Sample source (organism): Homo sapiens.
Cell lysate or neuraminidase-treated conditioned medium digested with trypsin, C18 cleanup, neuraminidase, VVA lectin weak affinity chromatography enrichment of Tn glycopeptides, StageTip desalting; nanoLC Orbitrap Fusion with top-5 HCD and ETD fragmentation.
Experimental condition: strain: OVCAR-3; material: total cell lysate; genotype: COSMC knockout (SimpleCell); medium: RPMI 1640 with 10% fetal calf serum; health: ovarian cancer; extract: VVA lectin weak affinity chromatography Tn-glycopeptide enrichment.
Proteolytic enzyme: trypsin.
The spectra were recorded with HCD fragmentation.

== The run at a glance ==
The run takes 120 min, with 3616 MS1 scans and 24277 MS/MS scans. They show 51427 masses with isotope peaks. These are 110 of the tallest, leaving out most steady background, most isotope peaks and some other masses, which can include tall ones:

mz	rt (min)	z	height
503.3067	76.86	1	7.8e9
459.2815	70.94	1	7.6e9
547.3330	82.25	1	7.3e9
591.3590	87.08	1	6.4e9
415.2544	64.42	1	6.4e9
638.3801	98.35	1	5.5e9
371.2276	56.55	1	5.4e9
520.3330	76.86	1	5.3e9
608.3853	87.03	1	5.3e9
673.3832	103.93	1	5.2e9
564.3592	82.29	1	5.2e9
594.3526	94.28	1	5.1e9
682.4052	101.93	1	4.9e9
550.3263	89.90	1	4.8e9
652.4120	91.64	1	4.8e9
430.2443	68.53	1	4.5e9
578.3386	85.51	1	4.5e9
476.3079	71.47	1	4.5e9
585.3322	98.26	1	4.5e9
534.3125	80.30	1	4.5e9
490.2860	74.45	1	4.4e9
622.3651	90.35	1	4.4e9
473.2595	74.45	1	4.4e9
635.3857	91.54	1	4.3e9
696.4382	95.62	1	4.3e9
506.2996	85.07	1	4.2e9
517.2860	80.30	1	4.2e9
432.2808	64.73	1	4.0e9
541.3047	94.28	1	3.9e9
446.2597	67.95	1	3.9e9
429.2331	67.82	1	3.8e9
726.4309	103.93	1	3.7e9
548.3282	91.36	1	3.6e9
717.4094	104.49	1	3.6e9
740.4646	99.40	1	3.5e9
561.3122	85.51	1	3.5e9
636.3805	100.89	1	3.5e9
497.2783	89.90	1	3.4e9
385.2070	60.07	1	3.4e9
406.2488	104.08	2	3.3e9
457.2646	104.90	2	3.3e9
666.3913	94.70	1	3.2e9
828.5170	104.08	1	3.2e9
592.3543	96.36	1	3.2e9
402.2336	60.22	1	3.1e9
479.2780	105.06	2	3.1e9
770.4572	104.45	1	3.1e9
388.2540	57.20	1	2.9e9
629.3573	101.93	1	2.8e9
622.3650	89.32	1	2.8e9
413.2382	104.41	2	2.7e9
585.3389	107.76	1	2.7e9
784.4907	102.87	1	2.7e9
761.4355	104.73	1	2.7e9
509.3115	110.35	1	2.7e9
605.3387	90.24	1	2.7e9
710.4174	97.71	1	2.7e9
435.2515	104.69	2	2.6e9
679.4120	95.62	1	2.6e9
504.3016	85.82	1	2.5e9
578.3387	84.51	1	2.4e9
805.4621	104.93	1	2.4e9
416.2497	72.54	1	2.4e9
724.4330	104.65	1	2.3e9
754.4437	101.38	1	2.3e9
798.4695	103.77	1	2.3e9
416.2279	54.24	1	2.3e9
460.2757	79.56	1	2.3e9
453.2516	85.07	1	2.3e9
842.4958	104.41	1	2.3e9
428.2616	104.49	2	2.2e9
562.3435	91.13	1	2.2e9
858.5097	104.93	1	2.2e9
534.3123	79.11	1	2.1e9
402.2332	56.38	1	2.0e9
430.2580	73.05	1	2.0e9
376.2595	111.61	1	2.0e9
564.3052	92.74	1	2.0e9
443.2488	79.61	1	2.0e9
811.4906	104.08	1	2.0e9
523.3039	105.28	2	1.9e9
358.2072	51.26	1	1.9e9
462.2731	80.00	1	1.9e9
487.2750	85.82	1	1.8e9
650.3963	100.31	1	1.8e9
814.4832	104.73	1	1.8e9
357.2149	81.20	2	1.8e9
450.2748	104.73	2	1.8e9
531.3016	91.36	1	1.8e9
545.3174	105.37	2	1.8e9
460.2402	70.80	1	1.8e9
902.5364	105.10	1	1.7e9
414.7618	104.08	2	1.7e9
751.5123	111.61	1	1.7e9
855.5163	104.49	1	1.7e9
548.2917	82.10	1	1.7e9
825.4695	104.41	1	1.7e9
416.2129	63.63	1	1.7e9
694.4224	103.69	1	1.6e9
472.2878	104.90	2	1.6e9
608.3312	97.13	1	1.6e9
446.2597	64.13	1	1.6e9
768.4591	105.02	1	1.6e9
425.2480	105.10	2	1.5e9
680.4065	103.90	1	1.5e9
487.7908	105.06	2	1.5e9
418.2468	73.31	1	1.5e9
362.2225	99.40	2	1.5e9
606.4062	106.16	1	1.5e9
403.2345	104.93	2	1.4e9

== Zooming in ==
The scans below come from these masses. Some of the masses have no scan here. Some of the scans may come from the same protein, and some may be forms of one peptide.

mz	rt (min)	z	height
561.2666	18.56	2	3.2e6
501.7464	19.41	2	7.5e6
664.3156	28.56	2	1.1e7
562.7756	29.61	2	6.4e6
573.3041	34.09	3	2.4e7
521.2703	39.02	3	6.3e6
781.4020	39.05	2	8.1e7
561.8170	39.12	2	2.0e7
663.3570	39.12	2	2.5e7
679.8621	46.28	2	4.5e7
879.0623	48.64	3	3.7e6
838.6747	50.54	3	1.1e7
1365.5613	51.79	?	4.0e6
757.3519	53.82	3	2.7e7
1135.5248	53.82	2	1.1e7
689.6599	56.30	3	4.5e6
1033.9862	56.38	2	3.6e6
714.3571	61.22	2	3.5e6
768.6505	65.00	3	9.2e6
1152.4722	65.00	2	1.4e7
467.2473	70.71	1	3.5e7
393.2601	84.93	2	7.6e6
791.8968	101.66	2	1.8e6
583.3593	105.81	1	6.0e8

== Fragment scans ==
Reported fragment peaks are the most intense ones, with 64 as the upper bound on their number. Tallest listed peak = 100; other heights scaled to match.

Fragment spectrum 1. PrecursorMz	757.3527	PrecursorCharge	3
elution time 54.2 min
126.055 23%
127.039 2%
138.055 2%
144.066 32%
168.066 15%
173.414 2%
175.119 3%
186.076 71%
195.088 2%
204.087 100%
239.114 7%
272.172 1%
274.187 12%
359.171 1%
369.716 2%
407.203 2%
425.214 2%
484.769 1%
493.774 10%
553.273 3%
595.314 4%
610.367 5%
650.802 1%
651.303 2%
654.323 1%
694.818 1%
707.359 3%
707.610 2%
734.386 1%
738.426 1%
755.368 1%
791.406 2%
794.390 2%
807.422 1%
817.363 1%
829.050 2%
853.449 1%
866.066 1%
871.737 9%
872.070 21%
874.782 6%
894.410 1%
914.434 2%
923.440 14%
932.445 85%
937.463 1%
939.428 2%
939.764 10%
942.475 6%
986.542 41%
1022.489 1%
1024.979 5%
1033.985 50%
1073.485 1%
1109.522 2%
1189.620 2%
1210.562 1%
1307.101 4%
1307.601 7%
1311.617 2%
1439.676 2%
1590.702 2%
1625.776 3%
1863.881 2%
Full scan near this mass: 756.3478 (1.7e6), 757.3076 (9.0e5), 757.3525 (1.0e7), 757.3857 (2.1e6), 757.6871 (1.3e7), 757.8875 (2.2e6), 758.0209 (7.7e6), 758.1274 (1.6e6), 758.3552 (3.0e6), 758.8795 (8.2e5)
Best match: HTSVQTTSS[+203.0794]GS[+203.0794]GPFTDVR (unlikely, 10%); alternatively HTSVQTTS[+203.0794]SGS[+203.0794]GPFTDVR (unlikely, 10%); alternatively HTSVQT[+203.0794]T[+203.0794]SSGSGPFTDVR (unlikely, 5%); alternatively HTSVQTT[+203.0794]S[+203.0794]SGSGPFTDVR (unlikely, 5%)
Positional isomers that this scan does not fully resolve.
Source protein: Fibronectin (FN1, P02751), if the peptide is right
Fragment matches under the best match: y1 at 175.12; y2 at 274.19; y6 at 734.39; y7 at 791.41; b2 at 239.11; b4 at 425.21; b5 at 553.27; b6 at 654.32; b7 at 755.37; b13 2+ at 817.36; b4-H2O at 407.20

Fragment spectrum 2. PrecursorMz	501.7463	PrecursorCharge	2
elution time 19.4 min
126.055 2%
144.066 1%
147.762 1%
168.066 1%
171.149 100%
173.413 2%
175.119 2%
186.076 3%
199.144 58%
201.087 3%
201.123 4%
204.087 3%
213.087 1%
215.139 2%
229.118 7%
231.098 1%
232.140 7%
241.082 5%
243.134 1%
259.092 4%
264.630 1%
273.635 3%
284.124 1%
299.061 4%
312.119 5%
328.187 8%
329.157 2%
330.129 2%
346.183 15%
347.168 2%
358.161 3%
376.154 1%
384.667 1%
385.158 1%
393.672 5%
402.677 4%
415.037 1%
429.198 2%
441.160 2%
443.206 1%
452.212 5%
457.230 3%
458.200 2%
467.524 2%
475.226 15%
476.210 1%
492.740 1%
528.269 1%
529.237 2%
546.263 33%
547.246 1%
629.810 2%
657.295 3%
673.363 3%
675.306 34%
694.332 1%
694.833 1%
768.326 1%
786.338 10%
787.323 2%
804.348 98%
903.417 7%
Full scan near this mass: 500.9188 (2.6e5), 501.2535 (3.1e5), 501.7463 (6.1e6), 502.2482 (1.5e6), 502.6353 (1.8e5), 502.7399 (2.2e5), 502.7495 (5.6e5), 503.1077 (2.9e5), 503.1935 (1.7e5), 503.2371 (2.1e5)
Best match: VVEEAENGR (confident, 99%)
Source protein: Prothymosin alpha (PTMA, P06454)
Fragment matches: y1 at 175.12; y2 at 232.14; y3 at 346.18; y4 at 475.23; y5 at 546.26; y5 2+ at 273.64; y6 at 675.31; y7 at 804.35; y7 2+ at 402.68; y8 at 903.42; y8 2+ at 452.21; b2 at 199.14; b3 at 328.19; b4 at 457.23; b5 at 528.27; y3-NH3 at 329.16; y4-NH3 at 458.20; y5-NH3 at 529.24; y5-H2O 2+ at 264.63; y6-H2O at 657.30; y7-H2O at 786.34; y7-NH3 at 787.32; y7-H2O 2+ at 393.67; y8-H2O 2+ at 443.21; a2 at 171.15; precursor-H2O 2+ at 492.74; int EA at 201.09; int VE-CO at 201.12; int VE at 229.12; int EE-CO at 231.10; int EE-H2O at 241.08; int EE at 259.09; int EEA-H2O at 312.12; int EEA at 330.13; int VEE at 358.16; int VEEA at 429.20

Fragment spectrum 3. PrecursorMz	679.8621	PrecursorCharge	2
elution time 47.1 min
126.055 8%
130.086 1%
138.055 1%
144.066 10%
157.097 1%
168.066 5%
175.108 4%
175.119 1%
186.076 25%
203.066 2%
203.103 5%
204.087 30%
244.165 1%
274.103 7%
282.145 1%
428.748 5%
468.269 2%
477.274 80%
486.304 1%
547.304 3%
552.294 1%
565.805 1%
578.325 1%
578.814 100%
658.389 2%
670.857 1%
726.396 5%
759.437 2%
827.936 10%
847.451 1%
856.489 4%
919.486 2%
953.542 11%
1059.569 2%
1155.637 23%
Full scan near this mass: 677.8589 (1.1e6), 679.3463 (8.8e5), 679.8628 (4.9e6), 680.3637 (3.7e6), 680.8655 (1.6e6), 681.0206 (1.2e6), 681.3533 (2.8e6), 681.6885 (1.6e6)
Best match: none found

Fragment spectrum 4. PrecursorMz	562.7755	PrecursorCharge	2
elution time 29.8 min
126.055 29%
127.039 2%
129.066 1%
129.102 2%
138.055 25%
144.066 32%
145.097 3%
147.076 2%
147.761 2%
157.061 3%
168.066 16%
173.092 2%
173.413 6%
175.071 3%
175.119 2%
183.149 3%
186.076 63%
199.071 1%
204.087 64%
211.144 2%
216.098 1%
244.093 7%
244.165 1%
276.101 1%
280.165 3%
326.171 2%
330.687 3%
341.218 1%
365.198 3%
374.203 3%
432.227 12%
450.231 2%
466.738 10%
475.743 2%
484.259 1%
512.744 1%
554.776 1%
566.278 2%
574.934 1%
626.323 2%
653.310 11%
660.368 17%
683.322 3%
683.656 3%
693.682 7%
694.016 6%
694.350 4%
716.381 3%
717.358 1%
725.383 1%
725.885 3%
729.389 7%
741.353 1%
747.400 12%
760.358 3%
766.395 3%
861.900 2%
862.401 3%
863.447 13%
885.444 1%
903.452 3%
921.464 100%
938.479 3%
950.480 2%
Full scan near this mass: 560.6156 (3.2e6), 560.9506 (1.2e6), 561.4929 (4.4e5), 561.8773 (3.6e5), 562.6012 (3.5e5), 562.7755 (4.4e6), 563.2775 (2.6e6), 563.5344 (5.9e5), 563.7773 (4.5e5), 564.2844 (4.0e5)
Best match: SSSPLSSTR plus O-linked sugar of composition HexNAc1 (+203.079 Da), site not determined (probable, 90%)
Source protein: Endonuclease domain-containing 1 protein (ENDOD1, O94919)
Fragment matches: y1 at 175.12; y4 at 450.23; y6 at 660.37; y6 2+ at 330.69; y7 at 747.40; y7 2+ at 374.20; b2 at 175.07; y7-H2O at 729.39; y7-H2O 2+ at 365.20; b2-H2O at 157.06; b3-H2O at 244.09; a2 at 147.08; HexNAc fragment oxonium at 138.06; HexNAc fragment oxonium at 144.07; HexNAc-2H2O oxonium at 168.07; HexNAc-H2O oxonium at 186.08; HexNAc oxonium at 204.09; Y0 at 921.46; int PL-CO at 183.15; int PL at 211.14

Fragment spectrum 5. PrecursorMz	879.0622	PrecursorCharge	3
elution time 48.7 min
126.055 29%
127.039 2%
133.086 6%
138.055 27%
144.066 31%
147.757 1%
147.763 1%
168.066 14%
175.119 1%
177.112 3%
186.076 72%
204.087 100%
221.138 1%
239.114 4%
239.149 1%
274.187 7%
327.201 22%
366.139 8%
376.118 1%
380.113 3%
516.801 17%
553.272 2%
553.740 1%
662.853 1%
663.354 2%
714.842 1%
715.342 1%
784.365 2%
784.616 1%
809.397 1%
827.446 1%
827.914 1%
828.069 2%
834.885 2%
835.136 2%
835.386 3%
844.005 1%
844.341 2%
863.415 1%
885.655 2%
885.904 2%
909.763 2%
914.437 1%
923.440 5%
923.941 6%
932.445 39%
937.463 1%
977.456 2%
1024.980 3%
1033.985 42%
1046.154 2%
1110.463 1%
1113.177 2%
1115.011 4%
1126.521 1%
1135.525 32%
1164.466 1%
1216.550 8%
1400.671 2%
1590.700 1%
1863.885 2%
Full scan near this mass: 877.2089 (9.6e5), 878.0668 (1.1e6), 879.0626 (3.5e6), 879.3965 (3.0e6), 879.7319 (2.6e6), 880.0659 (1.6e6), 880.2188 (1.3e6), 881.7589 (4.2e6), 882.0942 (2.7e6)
Best match: unknown

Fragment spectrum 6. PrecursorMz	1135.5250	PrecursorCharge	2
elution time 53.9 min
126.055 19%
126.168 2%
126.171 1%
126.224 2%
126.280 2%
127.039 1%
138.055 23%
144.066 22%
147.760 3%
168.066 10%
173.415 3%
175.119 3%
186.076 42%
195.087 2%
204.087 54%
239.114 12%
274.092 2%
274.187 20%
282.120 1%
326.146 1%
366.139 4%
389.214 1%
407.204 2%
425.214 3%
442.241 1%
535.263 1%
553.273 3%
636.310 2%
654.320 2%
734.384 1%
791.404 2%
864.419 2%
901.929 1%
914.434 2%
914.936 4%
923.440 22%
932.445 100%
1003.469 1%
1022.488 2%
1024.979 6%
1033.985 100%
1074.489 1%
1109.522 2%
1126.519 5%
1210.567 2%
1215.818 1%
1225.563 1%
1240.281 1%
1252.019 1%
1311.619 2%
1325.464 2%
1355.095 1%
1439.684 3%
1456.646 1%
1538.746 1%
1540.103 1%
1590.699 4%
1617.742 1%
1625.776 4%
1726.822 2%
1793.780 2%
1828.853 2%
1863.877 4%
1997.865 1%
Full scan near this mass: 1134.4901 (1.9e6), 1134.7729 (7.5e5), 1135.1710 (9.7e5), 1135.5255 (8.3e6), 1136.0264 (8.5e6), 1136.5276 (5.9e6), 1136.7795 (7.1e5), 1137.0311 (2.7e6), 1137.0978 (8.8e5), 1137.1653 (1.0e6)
Best match: HTSVQTT[+203.0794]S[+203.0794]SGSGPFTDVR (unlikely, 10%); alternatively HTSVQTT[+203.0794]SSGS[+203.0794]GPFTDVR (unlikely, 10%); alternatively HTSVQTT[+203.0794]SS[+203.0794]GSGPFTDVR (unlikely, 5%); alternatively HTSVQTTS[+203.0794]SGS[+203.0794]GPFTDVR (unlikely, 5%)
Positional isomers that this scan does not fully resolve.
Source protein: Fibronectin (FN1, P02751), if the peptide is right
Fragment matches under the best match: y1 at 175.12; y2 at 274.19; y3 at 389.21; y6 at 734.38; y7 at 791.40; y10 at 1022.49; b2 at 239.11; b3 at 326.15; b4 at 425.21; b5 at 553.27; b6 at 654.32; b4-H2O at 407.20; b5-H2O at 535.26; b6-H2O at 636.31; precursor-H2O 2+ at 1126.52

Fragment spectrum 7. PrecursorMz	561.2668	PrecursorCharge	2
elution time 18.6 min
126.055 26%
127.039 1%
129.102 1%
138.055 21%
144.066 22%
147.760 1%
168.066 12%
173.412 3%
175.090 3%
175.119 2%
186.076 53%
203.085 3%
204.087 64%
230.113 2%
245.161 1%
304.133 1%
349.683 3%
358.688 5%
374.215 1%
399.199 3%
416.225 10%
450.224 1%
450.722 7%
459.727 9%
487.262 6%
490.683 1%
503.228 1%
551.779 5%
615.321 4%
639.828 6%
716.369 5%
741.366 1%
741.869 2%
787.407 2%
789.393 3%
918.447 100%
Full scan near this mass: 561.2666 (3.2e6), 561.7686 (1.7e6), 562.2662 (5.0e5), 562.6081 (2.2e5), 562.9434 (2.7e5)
Best match: MATQAPGSR and O-linked sugar of composition HexNAc1 (+203.079 Da), position not fixed by the fragments (probable, 90%)
Source protein: Ephrin-B1 (EFNB1, P98172)
Fragment matches: y1 at 175.12; y4 at 416.23; y5 at 487.26; y6 at 615.32; y7 at 716.37; y7 2+ at 358.69; y8 at 787.41; b2 at 203.09; b3 at 304.13; b5 at 503.23; y4-NH3 at 399.20; y7-H2O 2+ at 349.68; a2 at 175.09; HexNAc fragment oxonium at 138.06; HexNAc fragment oxonium at 144.07; HexNAc-2H2O oxonium at 168.07; HexNAc-H2O oxonium at 186.08; HexNAc oxonium at 204.09; Y0 2+ at 459.73; Y0 at 918.45; int TQ at 230.11

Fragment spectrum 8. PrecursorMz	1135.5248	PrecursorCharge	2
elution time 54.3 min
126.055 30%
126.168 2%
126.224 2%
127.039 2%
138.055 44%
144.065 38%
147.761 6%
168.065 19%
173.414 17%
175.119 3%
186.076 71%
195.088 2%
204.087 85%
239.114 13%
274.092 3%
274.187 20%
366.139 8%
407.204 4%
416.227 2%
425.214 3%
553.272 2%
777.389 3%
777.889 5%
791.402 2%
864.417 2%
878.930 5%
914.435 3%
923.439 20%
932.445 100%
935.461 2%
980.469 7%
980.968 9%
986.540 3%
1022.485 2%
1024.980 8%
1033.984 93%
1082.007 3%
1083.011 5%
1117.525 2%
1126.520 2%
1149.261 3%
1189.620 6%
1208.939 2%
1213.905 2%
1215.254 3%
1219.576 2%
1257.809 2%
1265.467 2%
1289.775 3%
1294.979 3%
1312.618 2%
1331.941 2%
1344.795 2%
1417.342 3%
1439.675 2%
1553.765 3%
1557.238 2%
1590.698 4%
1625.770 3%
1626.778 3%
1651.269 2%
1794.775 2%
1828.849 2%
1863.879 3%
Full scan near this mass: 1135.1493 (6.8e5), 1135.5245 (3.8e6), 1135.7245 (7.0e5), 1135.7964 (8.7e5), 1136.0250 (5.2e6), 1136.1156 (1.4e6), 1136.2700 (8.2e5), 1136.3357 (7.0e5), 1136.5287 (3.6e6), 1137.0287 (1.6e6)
Best match: HTSVQT[+203.0794]TS[+203.0794]SGSGPFTDVR (unlikely, 20%); alternatively HTSVQTT[+203.0794]S[+203.0794]SGSGPFTDVR (unlikely, 15%)
Positional isomers that this scan does not fully resolve.
Source protein: Fibronectin (FN1, P02751), if the peptide is right
Fragment matches under the best match: y1 at 175.12; y2 at 274.19; y7 at 791.40; y9 at 935.46; y10 at 1022.49; b2 at 239.11; b4 at 425.21; b5 at 553.27; b4-H2O at 407.20; precursor-H2O 2+ at 1126.52

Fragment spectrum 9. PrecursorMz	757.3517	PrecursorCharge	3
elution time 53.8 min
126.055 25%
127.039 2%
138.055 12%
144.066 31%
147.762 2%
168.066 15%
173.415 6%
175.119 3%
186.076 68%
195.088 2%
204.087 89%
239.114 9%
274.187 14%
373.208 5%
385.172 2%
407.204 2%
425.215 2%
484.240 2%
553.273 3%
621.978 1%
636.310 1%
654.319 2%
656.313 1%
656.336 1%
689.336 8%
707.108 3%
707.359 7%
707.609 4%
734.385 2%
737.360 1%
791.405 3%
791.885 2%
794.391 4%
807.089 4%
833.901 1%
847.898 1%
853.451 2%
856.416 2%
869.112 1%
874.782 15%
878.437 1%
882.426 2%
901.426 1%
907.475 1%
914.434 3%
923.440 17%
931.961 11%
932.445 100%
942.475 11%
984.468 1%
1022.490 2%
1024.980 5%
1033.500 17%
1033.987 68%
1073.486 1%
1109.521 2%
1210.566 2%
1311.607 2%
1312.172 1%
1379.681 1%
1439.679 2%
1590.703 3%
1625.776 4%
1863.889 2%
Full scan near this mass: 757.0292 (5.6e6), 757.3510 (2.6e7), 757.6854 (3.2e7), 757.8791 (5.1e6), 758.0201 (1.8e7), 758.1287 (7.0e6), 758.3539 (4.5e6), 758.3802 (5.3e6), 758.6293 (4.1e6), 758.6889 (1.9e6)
Best match: HTSVQTTSSGSGPFTDVR with O-linked sugar of composition HexNAc2 (+406.159 Da); the site is not settled (probable, 90%)
Source protein: Fibronectin (FN1, P02751)
Fragment matches: y1 at 175.12; y2 at 274.19; y6 at 734.39; y7 at 791.41; y8 at 878.44; y10 at 1022.49; y11 at 1109.52; y12 at 1210.57; y13 at 1311.61; y13 2+ at 656.31; y14 at 1439.68; y16 at 1625.78; b2 at 239.11; b4 at 425.22; b5 at 553.27; b6 at 654.32; b11 at 1073.49; b16 at 1590.70; b4-H2O at 407.20; b6-H2O at 636.31; b7-H2O at 737.36; HexNAc fragment oxonium at 138.06; HexNAc fragment oxonium at 144.07; HexNAc-2H2O oxonium at 168.07; HexNAc-H2O oxonium at 186.08; HexNAc oxonium at 204.09; Y0 2+ at 932.45; Y1 2+ at 1033.99; Y0 at 1863.89

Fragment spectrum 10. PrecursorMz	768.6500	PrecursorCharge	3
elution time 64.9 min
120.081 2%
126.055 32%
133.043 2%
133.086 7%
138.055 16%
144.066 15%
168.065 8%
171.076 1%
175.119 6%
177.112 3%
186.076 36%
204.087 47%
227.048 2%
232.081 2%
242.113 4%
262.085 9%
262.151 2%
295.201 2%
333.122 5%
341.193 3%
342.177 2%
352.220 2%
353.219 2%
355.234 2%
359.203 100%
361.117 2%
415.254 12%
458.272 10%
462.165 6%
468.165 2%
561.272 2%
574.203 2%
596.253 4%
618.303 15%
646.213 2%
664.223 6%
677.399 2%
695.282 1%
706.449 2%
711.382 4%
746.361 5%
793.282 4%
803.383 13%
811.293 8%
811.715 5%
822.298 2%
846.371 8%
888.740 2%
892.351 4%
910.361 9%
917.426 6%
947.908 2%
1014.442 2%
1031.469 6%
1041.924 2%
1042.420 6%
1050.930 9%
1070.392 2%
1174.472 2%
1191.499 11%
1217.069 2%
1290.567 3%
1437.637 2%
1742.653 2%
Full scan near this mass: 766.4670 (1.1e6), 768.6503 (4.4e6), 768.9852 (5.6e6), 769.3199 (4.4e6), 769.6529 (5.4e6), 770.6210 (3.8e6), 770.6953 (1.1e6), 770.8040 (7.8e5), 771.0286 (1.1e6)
Best match: TC[+57.0215]AESDFVC[+57.0215]NNGQC[+57.0215]VPSR with O-linked sugar of composition HexNAc1 (+203.079 Da); the site is not settled (probable, 90%)
Source protein: Very low-density lipoprotein receptor (VLDLR, P98155)
Fragment matches: y1 at 175.12; y2 at 262.15; y3 at 359.20; y4 at 458.27; y5 at 618.30; y6 at 746.36; y7 at 803.38; y8 at 917.43; y9 at 1031.47; y10 at 1191.50; y10 2+ at 596.25; y11 at 1290.57; y12 at 1437.64; b2 at 262.09; b3 at 333.12; b4 at 462.17; b6 at 664.22; b7 at 811.29; b8 at 910.36; b9 at 1070.39; b15 at 1742.65; y3-H2O at 341.19; y3-NH3 at 342.18; y9-NH3 at 1014.44; y10-NH3 at 1174.47; b6-H2O at 646.21; b7-H2O at 793.28; b8-H2O at 892.35; HexNAc fragment oxonium at 138.06; HexNAc fragment oxonium at 144.07; HexNAc-2H2O oxonium at 168.07; HexNAc-H2O oxonium at 186.08; HexNAc oxonium at 204.09; Y0 2+ at 1050.93; int C[+57.0215]AE at 361.12; imm F at 120.08; imm C(cam) at 133.04

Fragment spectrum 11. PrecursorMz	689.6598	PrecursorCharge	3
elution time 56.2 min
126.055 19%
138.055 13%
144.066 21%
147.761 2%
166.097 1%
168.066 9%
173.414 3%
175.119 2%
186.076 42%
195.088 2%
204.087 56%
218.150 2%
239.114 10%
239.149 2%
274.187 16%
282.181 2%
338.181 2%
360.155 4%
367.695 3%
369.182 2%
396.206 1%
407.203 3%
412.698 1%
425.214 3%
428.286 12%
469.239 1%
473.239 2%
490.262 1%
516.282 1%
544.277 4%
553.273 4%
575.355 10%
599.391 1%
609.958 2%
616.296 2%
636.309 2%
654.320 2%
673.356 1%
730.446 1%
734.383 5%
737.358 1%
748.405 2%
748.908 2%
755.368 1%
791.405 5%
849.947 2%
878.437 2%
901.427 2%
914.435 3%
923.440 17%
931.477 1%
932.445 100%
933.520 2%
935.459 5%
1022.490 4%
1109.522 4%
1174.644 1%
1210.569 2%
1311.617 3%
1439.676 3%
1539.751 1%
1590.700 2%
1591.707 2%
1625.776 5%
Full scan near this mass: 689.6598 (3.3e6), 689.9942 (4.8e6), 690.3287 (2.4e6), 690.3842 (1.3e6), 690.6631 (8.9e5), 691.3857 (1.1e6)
Best match: HTSVQTTSSGSGPFTDVR with O-linked sugar of composition HexNAc1 (+203.079 Da); the site is not settled (probable, 90%)
Source protein: Fibronectin (FN1, P02751)
Fragment matches: y1 at 175.12; y2 at 274.19; y4 at 490.26; y6 at 734.38; y6 2+ at 367.70; y7 at 791.41; y7 2+ at 396.21; y8 at 878.44; y9 at 935.46; y10 at 1022.49; y11 at 1109.52; y12 at 1210.57; y13 at 1311.62; y14 at 1439.68; y16 at 1625.78; b2 at 239.11; b4 at 425.21; b5 at 553.27; b6 at 654.32; b7 at 755.37; b16 at 1590.70; y4-NH3 at 473.24; b4-H2O at 407.20; b6-H2O at 636.31; b7-H2O at 737.36; b7-H2O 2+ at 369.18; b8-H2O 2+ at 412.70; HexNAc fragment oxonium at 138.06; HexNAc fragment oxonium at 144.07; HexNAc-2H2O oxonium at 168.07; HexNAc-H2O oxonium at 186.08; HexNAc oxonium at 204.09; Y0 2+ at 932.45; b16 isotope at 1591.71

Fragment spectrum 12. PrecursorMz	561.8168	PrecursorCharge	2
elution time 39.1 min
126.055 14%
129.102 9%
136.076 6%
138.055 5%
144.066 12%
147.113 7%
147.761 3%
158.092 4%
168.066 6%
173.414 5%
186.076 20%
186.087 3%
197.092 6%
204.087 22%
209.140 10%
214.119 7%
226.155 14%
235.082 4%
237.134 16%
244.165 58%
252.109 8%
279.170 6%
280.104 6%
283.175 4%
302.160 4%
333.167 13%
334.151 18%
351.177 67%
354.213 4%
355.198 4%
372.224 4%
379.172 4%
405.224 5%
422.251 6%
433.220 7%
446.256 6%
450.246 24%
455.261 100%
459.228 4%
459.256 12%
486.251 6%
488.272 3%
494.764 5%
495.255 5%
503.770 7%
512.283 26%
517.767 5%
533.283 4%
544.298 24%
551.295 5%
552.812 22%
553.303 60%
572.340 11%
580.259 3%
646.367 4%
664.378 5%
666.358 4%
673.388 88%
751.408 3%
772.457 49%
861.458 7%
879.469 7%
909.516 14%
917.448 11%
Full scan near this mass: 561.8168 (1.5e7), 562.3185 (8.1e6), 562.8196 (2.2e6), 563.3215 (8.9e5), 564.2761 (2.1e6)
Best match: VNHVTLSQPK (confident, 99%)
Source protein: Beta-2-microglobulin (B2M, P61769)
Fragment matches: y1 at 147.11; y2 at 244.17; y3 at 372.22; y4 at 459.26; y5 at 572.34; y6 at 673.39; y7 at 772.46; y8 at 909.52; y8 2+ at 455.26; y9 2+ at 512.28; b2 at 214.12; b3 at 351.18; b4 at 450.25; b5 at 551.30; b6 at 664.38; b7 at 751.41; b8 at 879.47; y1-H2O at 129.10; y2-H2O at 226.16; y3-H2O at 354.21; y3-NH3 at 355.20; y8-H2O 2+ at 446.26; y9-NH3 2+ at 503.77; b2-NH3 at 197.09; b3-H2O at 333.17; b3-NH3 at 334.15; b4-NH3 at 433.22; b5-H2O at 533.28; b6-H2O at 646.37; b8-H2O at 861.46; a4 at 422.25; precursor-H2O 2+ at 552.81; precursor-NH3 2+ at 553.30; int HV-CO at 209.14; int HV at 237.13; int NH at 252.11

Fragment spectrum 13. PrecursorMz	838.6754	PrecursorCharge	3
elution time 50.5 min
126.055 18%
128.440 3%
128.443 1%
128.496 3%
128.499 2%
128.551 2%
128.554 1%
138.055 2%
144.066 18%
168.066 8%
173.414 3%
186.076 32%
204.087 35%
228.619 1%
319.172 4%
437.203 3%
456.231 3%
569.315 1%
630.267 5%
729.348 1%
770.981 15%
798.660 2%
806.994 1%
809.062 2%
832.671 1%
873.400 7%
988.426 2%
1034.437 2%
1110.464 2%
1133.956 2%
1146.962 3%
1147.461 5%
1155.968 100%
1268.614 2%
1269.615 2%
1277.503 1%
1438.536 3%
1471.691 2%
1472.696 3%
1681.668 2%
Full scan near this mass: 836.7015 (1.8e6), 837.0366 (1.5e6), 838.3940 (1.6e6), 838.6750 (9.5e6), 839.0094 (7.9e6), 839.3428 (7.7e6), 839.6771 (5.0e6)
Best match: unknown

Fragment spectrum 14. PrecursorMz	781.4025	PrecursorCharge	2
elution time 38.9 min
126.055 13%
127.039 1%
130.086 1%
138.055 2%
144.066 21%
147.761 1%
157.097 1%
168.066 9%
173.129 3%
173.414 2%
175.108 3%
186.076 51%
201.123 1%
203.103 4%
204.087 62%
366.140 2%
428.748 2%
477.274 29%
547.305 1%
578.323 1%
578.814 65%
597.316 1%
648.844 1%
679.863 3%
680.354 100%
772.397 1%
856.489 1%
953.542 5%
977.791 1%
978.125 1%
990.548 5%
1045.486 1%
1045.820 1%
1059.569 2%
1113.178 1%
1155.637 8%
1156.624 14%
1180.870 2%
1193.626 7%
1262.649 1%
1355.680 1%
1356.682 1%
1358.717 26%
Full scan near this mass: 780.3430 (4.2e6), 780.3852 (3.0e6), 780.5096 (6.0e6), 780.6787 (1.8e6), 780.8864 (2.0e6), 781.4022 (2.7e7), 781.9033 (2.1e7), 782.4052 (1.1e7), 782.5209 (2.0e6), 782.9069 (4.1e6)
Best match: none found

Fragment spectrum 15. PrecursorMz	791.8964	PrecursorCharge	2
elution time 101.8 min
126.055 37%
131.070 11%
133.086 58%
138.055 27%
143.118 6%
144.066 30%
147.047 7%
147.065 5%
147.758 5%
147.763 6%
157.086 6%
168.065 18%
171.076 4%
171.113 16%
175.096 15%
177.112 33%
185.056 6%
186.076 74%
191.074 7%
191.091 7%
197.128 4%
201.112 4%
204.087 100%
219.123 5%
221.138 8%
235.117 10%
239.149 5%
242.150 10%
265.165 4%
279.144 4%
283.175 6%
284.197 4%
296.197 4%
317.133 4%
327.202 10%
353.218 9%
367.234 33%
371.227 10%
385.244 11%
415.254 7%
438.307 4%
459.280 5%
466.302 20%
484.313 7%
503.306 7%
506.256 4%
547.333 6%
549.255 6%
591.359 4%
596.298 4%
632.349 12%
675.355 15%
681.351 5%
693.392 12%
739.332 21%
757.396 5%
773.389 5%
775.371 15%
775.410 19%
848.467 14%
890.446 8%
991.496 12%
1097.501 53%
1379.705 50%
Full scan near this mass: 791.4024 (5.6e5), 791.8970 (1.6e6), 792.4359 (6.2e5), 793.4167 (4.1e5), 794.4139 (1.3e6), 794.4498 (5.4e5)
Best match: GLAFTDVDVDSIK with O-linked sugar of composition HexNAc1 (+203.079 Da) (unlocalised) (probable, 90%)
Source protein: Fibronectin (FN1, P02751)
Fragment matches: y8 at 890.45; y9 at 991.50; b2 at 171.11; b3 at 242.15; y11-H2O 2+ at 596.30; a2 at 143.12; HexNAc fragment oxonium at 138.06; HexNAc fragment oxonium at 144.07; HexNAc-2H2O oxonium at 168.07; HexNAc-H2O oxonium at 186.08; HexNAc oxonium at 204.09; Y0 at 1379.71

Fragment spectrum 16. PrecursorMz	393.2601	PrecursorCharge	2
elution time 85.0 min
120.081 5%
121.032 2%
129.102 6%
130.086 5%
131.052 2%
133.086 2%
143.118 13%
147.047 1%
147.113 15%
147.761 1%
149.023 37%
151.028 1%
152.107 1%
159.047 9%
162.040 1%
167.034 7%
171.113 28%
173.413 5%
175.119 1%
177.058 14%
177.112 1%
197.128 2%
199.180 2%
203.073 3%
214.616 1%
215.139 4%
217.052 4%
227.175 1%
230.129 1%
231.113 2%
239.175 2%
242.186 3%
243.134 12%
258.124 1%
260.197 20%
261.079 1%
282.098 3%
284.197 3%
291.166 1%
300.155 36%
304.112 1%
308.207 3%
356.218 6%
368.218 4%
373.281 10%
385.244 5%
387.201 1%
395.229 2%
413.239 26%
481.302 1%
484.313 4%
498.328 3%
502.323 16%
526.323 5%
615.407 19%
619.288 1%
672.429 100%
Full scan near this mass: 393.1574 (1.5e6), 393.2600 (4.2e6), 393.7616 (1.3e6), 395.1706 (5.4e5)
Best match: IGIEIIK (confident, 99%)
Source protein: 60 kDa heat shock protein, mitochondrial (HSPD1, P10809)
Fragment matches: y1 at 147.11; y2 at 260.20; y3 at 373.28; y4 at 502.32; y5 at 615.41; y5 2+ at 308.21; y6 at 672.43; b2 at 171.11; b3 at 284.20; b4 at 413.24; b5 at 526.32; y1-H2O at 129.10; y1-NH3 at 130.09; y2-H2O at 242.19; y4-H2O at 484.31; b4-H2O at 395.23; a2 at 143.12; a4 at 385.24; a5 at 498.33; int II-CO at 199.18; int IE-CO at 215.14; int II at 227.18; int IE at 243.13; int GIE at 300.16; int IEI at 356.22

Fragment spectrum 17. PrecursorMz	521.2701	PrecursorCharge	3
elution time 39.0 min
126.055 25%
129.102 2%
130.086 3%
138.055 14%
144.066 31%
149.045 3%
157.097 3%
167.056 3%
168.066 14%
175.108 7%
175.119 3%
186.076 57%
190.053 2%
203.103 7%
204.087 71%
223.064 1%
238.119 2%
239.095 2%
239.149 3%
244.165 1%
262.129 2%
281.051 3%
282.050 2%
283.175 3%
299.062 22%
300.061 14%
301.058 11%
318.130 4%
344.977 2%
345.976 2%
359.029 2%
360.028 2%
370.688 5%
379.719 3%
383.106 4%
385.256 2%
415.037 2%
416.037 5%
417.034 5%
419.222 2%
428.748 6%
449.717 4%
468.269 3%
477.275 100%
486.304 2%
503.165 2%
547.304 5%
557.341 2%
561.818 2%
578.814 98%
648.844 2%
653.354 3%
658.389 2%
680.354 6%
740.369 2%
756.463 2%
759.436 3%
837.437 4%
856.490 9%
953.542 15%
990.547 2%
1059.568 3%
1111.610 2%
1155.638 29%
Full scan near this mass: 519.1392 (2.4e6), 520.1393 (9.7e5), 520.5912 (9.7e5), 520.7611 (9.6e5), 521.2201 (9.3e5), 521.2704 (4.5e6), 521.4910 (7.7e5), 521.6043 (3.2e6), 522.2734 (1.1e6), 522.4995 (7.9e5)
Best match: TTPPTTATPIR plus O-linked sugar of composition HexNAc2 (+406.159 Da), site not determined (probable, 90%)
Source protein: Fibronectin (FN1, P02751)
Fragment matches: y1 at 175.12; y3 at 385.26; y4 at 486.30; y5 at 557.34; y6 at 658.39; y7 at 759.44; y8 at 856.49; y8 2+ at 428.75; y9 at 953.54; y9 2+ at 477.28; b2 at 203.10; y9-H2O 2+ at 468.27; a2 at 175.11; HexNAc fragment oxonium at 138.06; HexNAc fragment oxonium at 144.07; HexNAc-2H2O oxonium at 168.07; HexNAc-H2O oxonium at 186.08; HexNAc oxonium at 204.09; Y0 at 1155.64

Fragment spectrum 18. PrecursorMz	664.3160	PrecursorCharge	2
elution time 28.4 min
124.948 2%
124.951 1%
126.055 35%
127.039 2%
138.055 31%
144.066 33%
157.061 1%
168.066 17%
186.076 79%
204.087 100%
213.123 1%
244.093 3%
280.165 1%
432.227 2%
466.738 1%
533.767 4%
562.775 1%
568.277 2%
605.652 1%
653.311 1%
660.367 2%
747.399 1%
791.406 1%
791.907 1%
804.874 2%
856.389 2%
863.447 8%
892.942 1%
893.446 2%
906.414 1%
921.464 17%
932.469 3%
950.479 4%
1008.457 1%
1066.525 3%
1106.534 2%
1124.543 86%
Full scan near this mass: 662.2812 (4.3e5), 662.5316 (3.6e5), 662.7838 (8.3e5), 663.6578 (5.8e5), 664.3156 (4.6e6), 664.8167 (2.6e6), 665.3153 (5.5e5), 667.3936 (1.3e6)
Best match: none found

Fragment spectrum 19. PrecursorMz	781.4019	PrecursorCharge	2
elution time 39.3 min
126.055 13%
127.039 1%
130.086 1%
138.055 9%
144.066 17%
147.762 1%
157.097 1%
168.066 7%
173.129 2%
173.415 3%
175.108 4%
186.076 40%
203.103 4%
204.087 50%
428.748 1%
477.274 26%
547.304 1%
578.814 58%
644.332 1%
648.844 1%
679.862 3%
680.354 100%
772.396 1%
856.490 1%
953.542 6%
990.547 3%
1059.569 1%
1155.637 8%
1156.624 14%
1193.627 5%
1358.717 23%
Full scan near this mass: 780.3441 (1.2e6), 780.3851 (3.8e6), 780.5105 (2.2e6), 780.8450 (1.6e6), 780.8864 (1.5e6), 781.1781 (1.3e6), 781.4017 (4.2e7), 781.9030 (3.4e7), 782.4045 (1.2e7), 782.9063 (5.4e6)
Best match: no reliable match

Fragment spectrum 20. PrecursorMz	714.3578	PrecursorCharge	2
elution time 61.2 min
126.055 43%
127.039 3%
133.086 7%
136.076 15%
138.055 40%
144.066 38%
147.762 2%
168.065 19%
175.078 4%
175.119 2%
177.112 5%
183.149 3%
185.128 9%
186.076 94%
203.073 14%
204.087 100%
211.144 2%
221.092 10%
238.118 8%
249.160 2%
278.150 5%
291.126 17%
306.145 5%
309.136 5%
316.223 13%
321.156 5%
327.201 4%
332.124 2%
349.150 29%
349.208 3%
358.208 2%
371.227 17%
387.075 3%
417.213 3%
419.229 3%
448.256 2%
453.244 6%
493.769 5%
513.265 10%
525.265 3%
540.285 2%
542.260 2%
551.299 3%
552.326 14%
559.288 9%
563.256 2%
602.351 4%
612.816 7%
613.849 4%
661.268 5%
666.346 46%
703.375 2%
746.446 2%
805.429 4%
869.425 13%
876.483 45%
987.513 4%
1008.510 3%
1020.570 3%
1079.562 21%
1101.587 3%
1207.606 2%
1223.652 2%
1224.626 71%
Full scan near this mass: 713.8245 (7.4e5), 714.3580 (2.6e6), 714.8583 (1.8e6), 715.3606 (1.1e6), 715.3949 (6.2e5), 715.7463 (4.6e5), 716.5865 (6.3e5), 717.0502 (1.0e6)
Best match: YGQPLPGYTTK + O-linked sugar of composition HexNAc1 (+203.079 Da) (site open) (probable, 90%)
Source protein: Insulin-like growth factor-binding protein 3 (IGFBP3, P17936)
Fragment matches: y3 at 349.21; y6 at 666.35; y8 at 876.48; b2 at 221.09; b3 at 349.15; b5 at 559.29; y9-NH3 at 987.51; y9-H2O 2+ at 493.77; b3-NH3 at 332.12; b5-NH3 at 542.26; a3 at 321.16; HexNAc fragment oxonium at 138.06; HexNAc fragment oxonium at 144.07; HexNAc-2H2O oxonium at 168.07; HexNAc-H2O oxonium at 186.08; HexNAc oxonium at 204.09; Y0 2+ at 612.82; Y0 at 1224.63; int PL-CO at 183.15; int PL at 211.14; imm Y at 136.08

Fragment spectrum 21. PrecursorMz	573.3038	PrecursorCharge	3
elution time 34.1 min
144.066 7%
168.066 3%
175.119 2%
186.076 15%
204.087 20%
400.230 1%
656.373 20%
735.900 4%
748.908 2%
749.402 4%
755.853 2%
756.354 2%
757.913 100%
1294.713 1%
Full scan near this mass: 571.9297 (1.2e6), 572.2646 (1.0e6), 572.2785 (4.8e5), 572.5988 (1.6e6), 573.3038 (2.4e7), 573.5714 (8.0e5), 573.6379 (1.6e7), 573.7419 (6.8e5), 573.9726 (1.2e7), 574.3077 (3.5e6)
Best match: unidentified

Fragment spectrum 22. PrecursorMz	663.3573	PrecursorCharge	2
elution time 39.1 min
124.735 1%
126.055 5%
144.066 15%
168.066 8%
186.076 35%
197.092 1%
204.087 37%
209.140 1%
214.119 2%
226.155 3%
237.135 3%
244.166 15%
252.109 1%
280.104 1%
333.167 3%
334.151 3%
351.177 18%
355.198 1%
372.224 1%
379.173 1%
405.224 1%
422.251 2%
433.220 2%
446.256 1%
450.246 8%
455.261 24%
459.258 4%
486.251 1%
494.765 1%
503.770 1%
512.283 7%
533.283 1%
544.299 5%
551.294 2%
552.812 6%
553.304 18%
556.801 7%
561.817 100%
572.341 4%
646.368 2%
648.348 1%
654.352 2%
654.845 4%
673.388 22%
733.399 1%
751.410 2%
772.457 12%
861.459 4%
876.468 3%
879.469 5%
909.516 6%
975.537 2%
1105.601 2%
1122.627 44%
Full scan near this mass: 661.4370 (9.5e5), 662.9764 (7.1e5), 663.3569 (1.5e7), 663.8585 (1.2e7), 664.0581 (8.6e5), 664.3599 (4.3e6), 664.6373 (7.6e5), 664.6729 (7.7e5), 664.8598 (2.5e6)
Against scan 12, this peptide measures about 203.08 Da heavier. Shared peaks include that scan's b2, b3, b4, b5, y2 and y3. Moved by the same mass, divided by the ion's charge: scan 12's y6 to 876.47, y7 to 975.54, y8 2+ to 556.80.
Best match: VNHVTLS[+203.0794]QPK (possible, 60%); alternatively VNHVT[+203.0794]LSQPK (unlikely, 25%)
Positional isomers that this scan does not fully resolve.
Source protein: Beta-2-microglobulin (B2M, P61769)
Fragment matches under the best match: y2 at 244.17; y3 at 372.22; y6 at 876.47; y7 at 975.54; y8 2+ at 556.80; b2 at 214.12; b3 at 351.18; b4 at 450.25; b5 at 551.29; y2-H2O at 226.16; y3-NH3 at 355.20; b2-NH3 at 197.09; b3-H2O at 333.17; b3-NH3 at 334.15; b4-NH3 at 433.22; b5-H2O at 533.28; b6-H2O at 646.37; a4 at 422.25; precursor-H2O 2+ at 654.35; precursor-NH3 2+ at 654.85

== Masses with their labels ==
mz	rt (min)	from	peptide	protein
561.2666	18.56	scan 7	MATQAPGSR with O-linked sugar of composition HexNAc1 (+203.079 Da); the site is not settled	EFNB1
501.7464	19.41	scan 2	VVEEAENGR	PTMA
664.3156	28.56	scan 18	unassigned	-
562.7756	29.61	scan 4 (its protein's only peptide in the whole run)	SSSPLSSTR + O-linked sugar of composition HexNAc1 (+203.079 Da) (site open)	ENDOD1 (rests on one peptide)
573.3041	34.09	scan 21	unassigned	-
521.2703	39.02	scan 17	TTPPTTATPIR and O-linked sugar of composition HexNAc2 (+406.159 Da), position not fixed by the fragments	FN1
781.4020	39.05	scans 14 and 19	unassigned	-
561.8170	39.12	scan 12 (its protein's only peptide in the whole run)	VNHVTLSQPK	B2M (rests on one peptide)
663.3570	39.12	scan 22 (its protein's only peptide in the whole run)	VNHVTLS[+203.0794]QPK (site uncertain)	B2M (rests on one peptide)
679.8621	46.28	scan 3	unassigned	-
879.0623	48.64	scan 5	unassigned	-
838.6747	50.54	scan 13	unassigned	-
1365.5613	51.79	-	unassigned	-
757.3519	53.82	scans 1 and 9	HTSVQTTSSGSGPFTDVR + O-linked sugar of composition HexNAc2 (+406.159 Da) (site open)	FN1
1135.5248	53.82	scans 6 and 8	HTSVQT[+203.0794]TS[+203.0794]SGSGPFTDVR (only a guess)	FN1, if the peptide is right
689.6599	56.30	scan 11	HTSVQTTSSGSGPFTDVR plus O-linked sugar of composition HexNAc1 (+203.079 Da), site not determined	FN1
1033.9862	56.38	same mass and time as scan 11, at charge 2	HTSVQTTSSGSGPFTDVR with O-linked sugar of composition HexNAc1 (+203.079 Da); the site is not settled	FN1
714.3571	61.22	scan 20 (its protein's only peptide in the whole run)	YGQPLPGYTTK, carrying O-linked sugar of composition HexNAc1 (+203.079 Da) at an undetermined site	IGFBP3 (rests on one peptide)
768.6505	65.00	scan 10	TC[+57.0215]AESDFVC[+57.0215]NNGQC[+57.0215]VPSR plus O-linked sugar of composition HexNAc1 (+203.079 Da), site not determined	VLDLR
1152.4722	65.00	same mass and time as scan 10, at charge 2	TC[+57.0215]AESDFVC[+57.0215]NNGQC[+57.0215]VPSR and O-linked sugar of composition HexNAc1 (+203.079 Da), position not fixed by the fragments	VLDLR
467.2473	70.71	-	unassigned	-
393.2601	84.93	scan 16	IGIEIIK	HSPD1
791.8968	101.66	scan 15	GLAFTDVDVDSIK, carrying O-linked sugar of composition HexNAc1 (+203.079 Da) at an undetermined site	FN1
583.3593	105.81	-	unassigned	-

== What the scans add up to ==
- Scans 9, 11, 15 and 17: 3 peptides of Fibronectin (FN1, P02751). These scans cover residues 273-290, 1728-1740 and 2151-2161 of its 2477 residues. Scans 1, 6 and 8 may belong here too.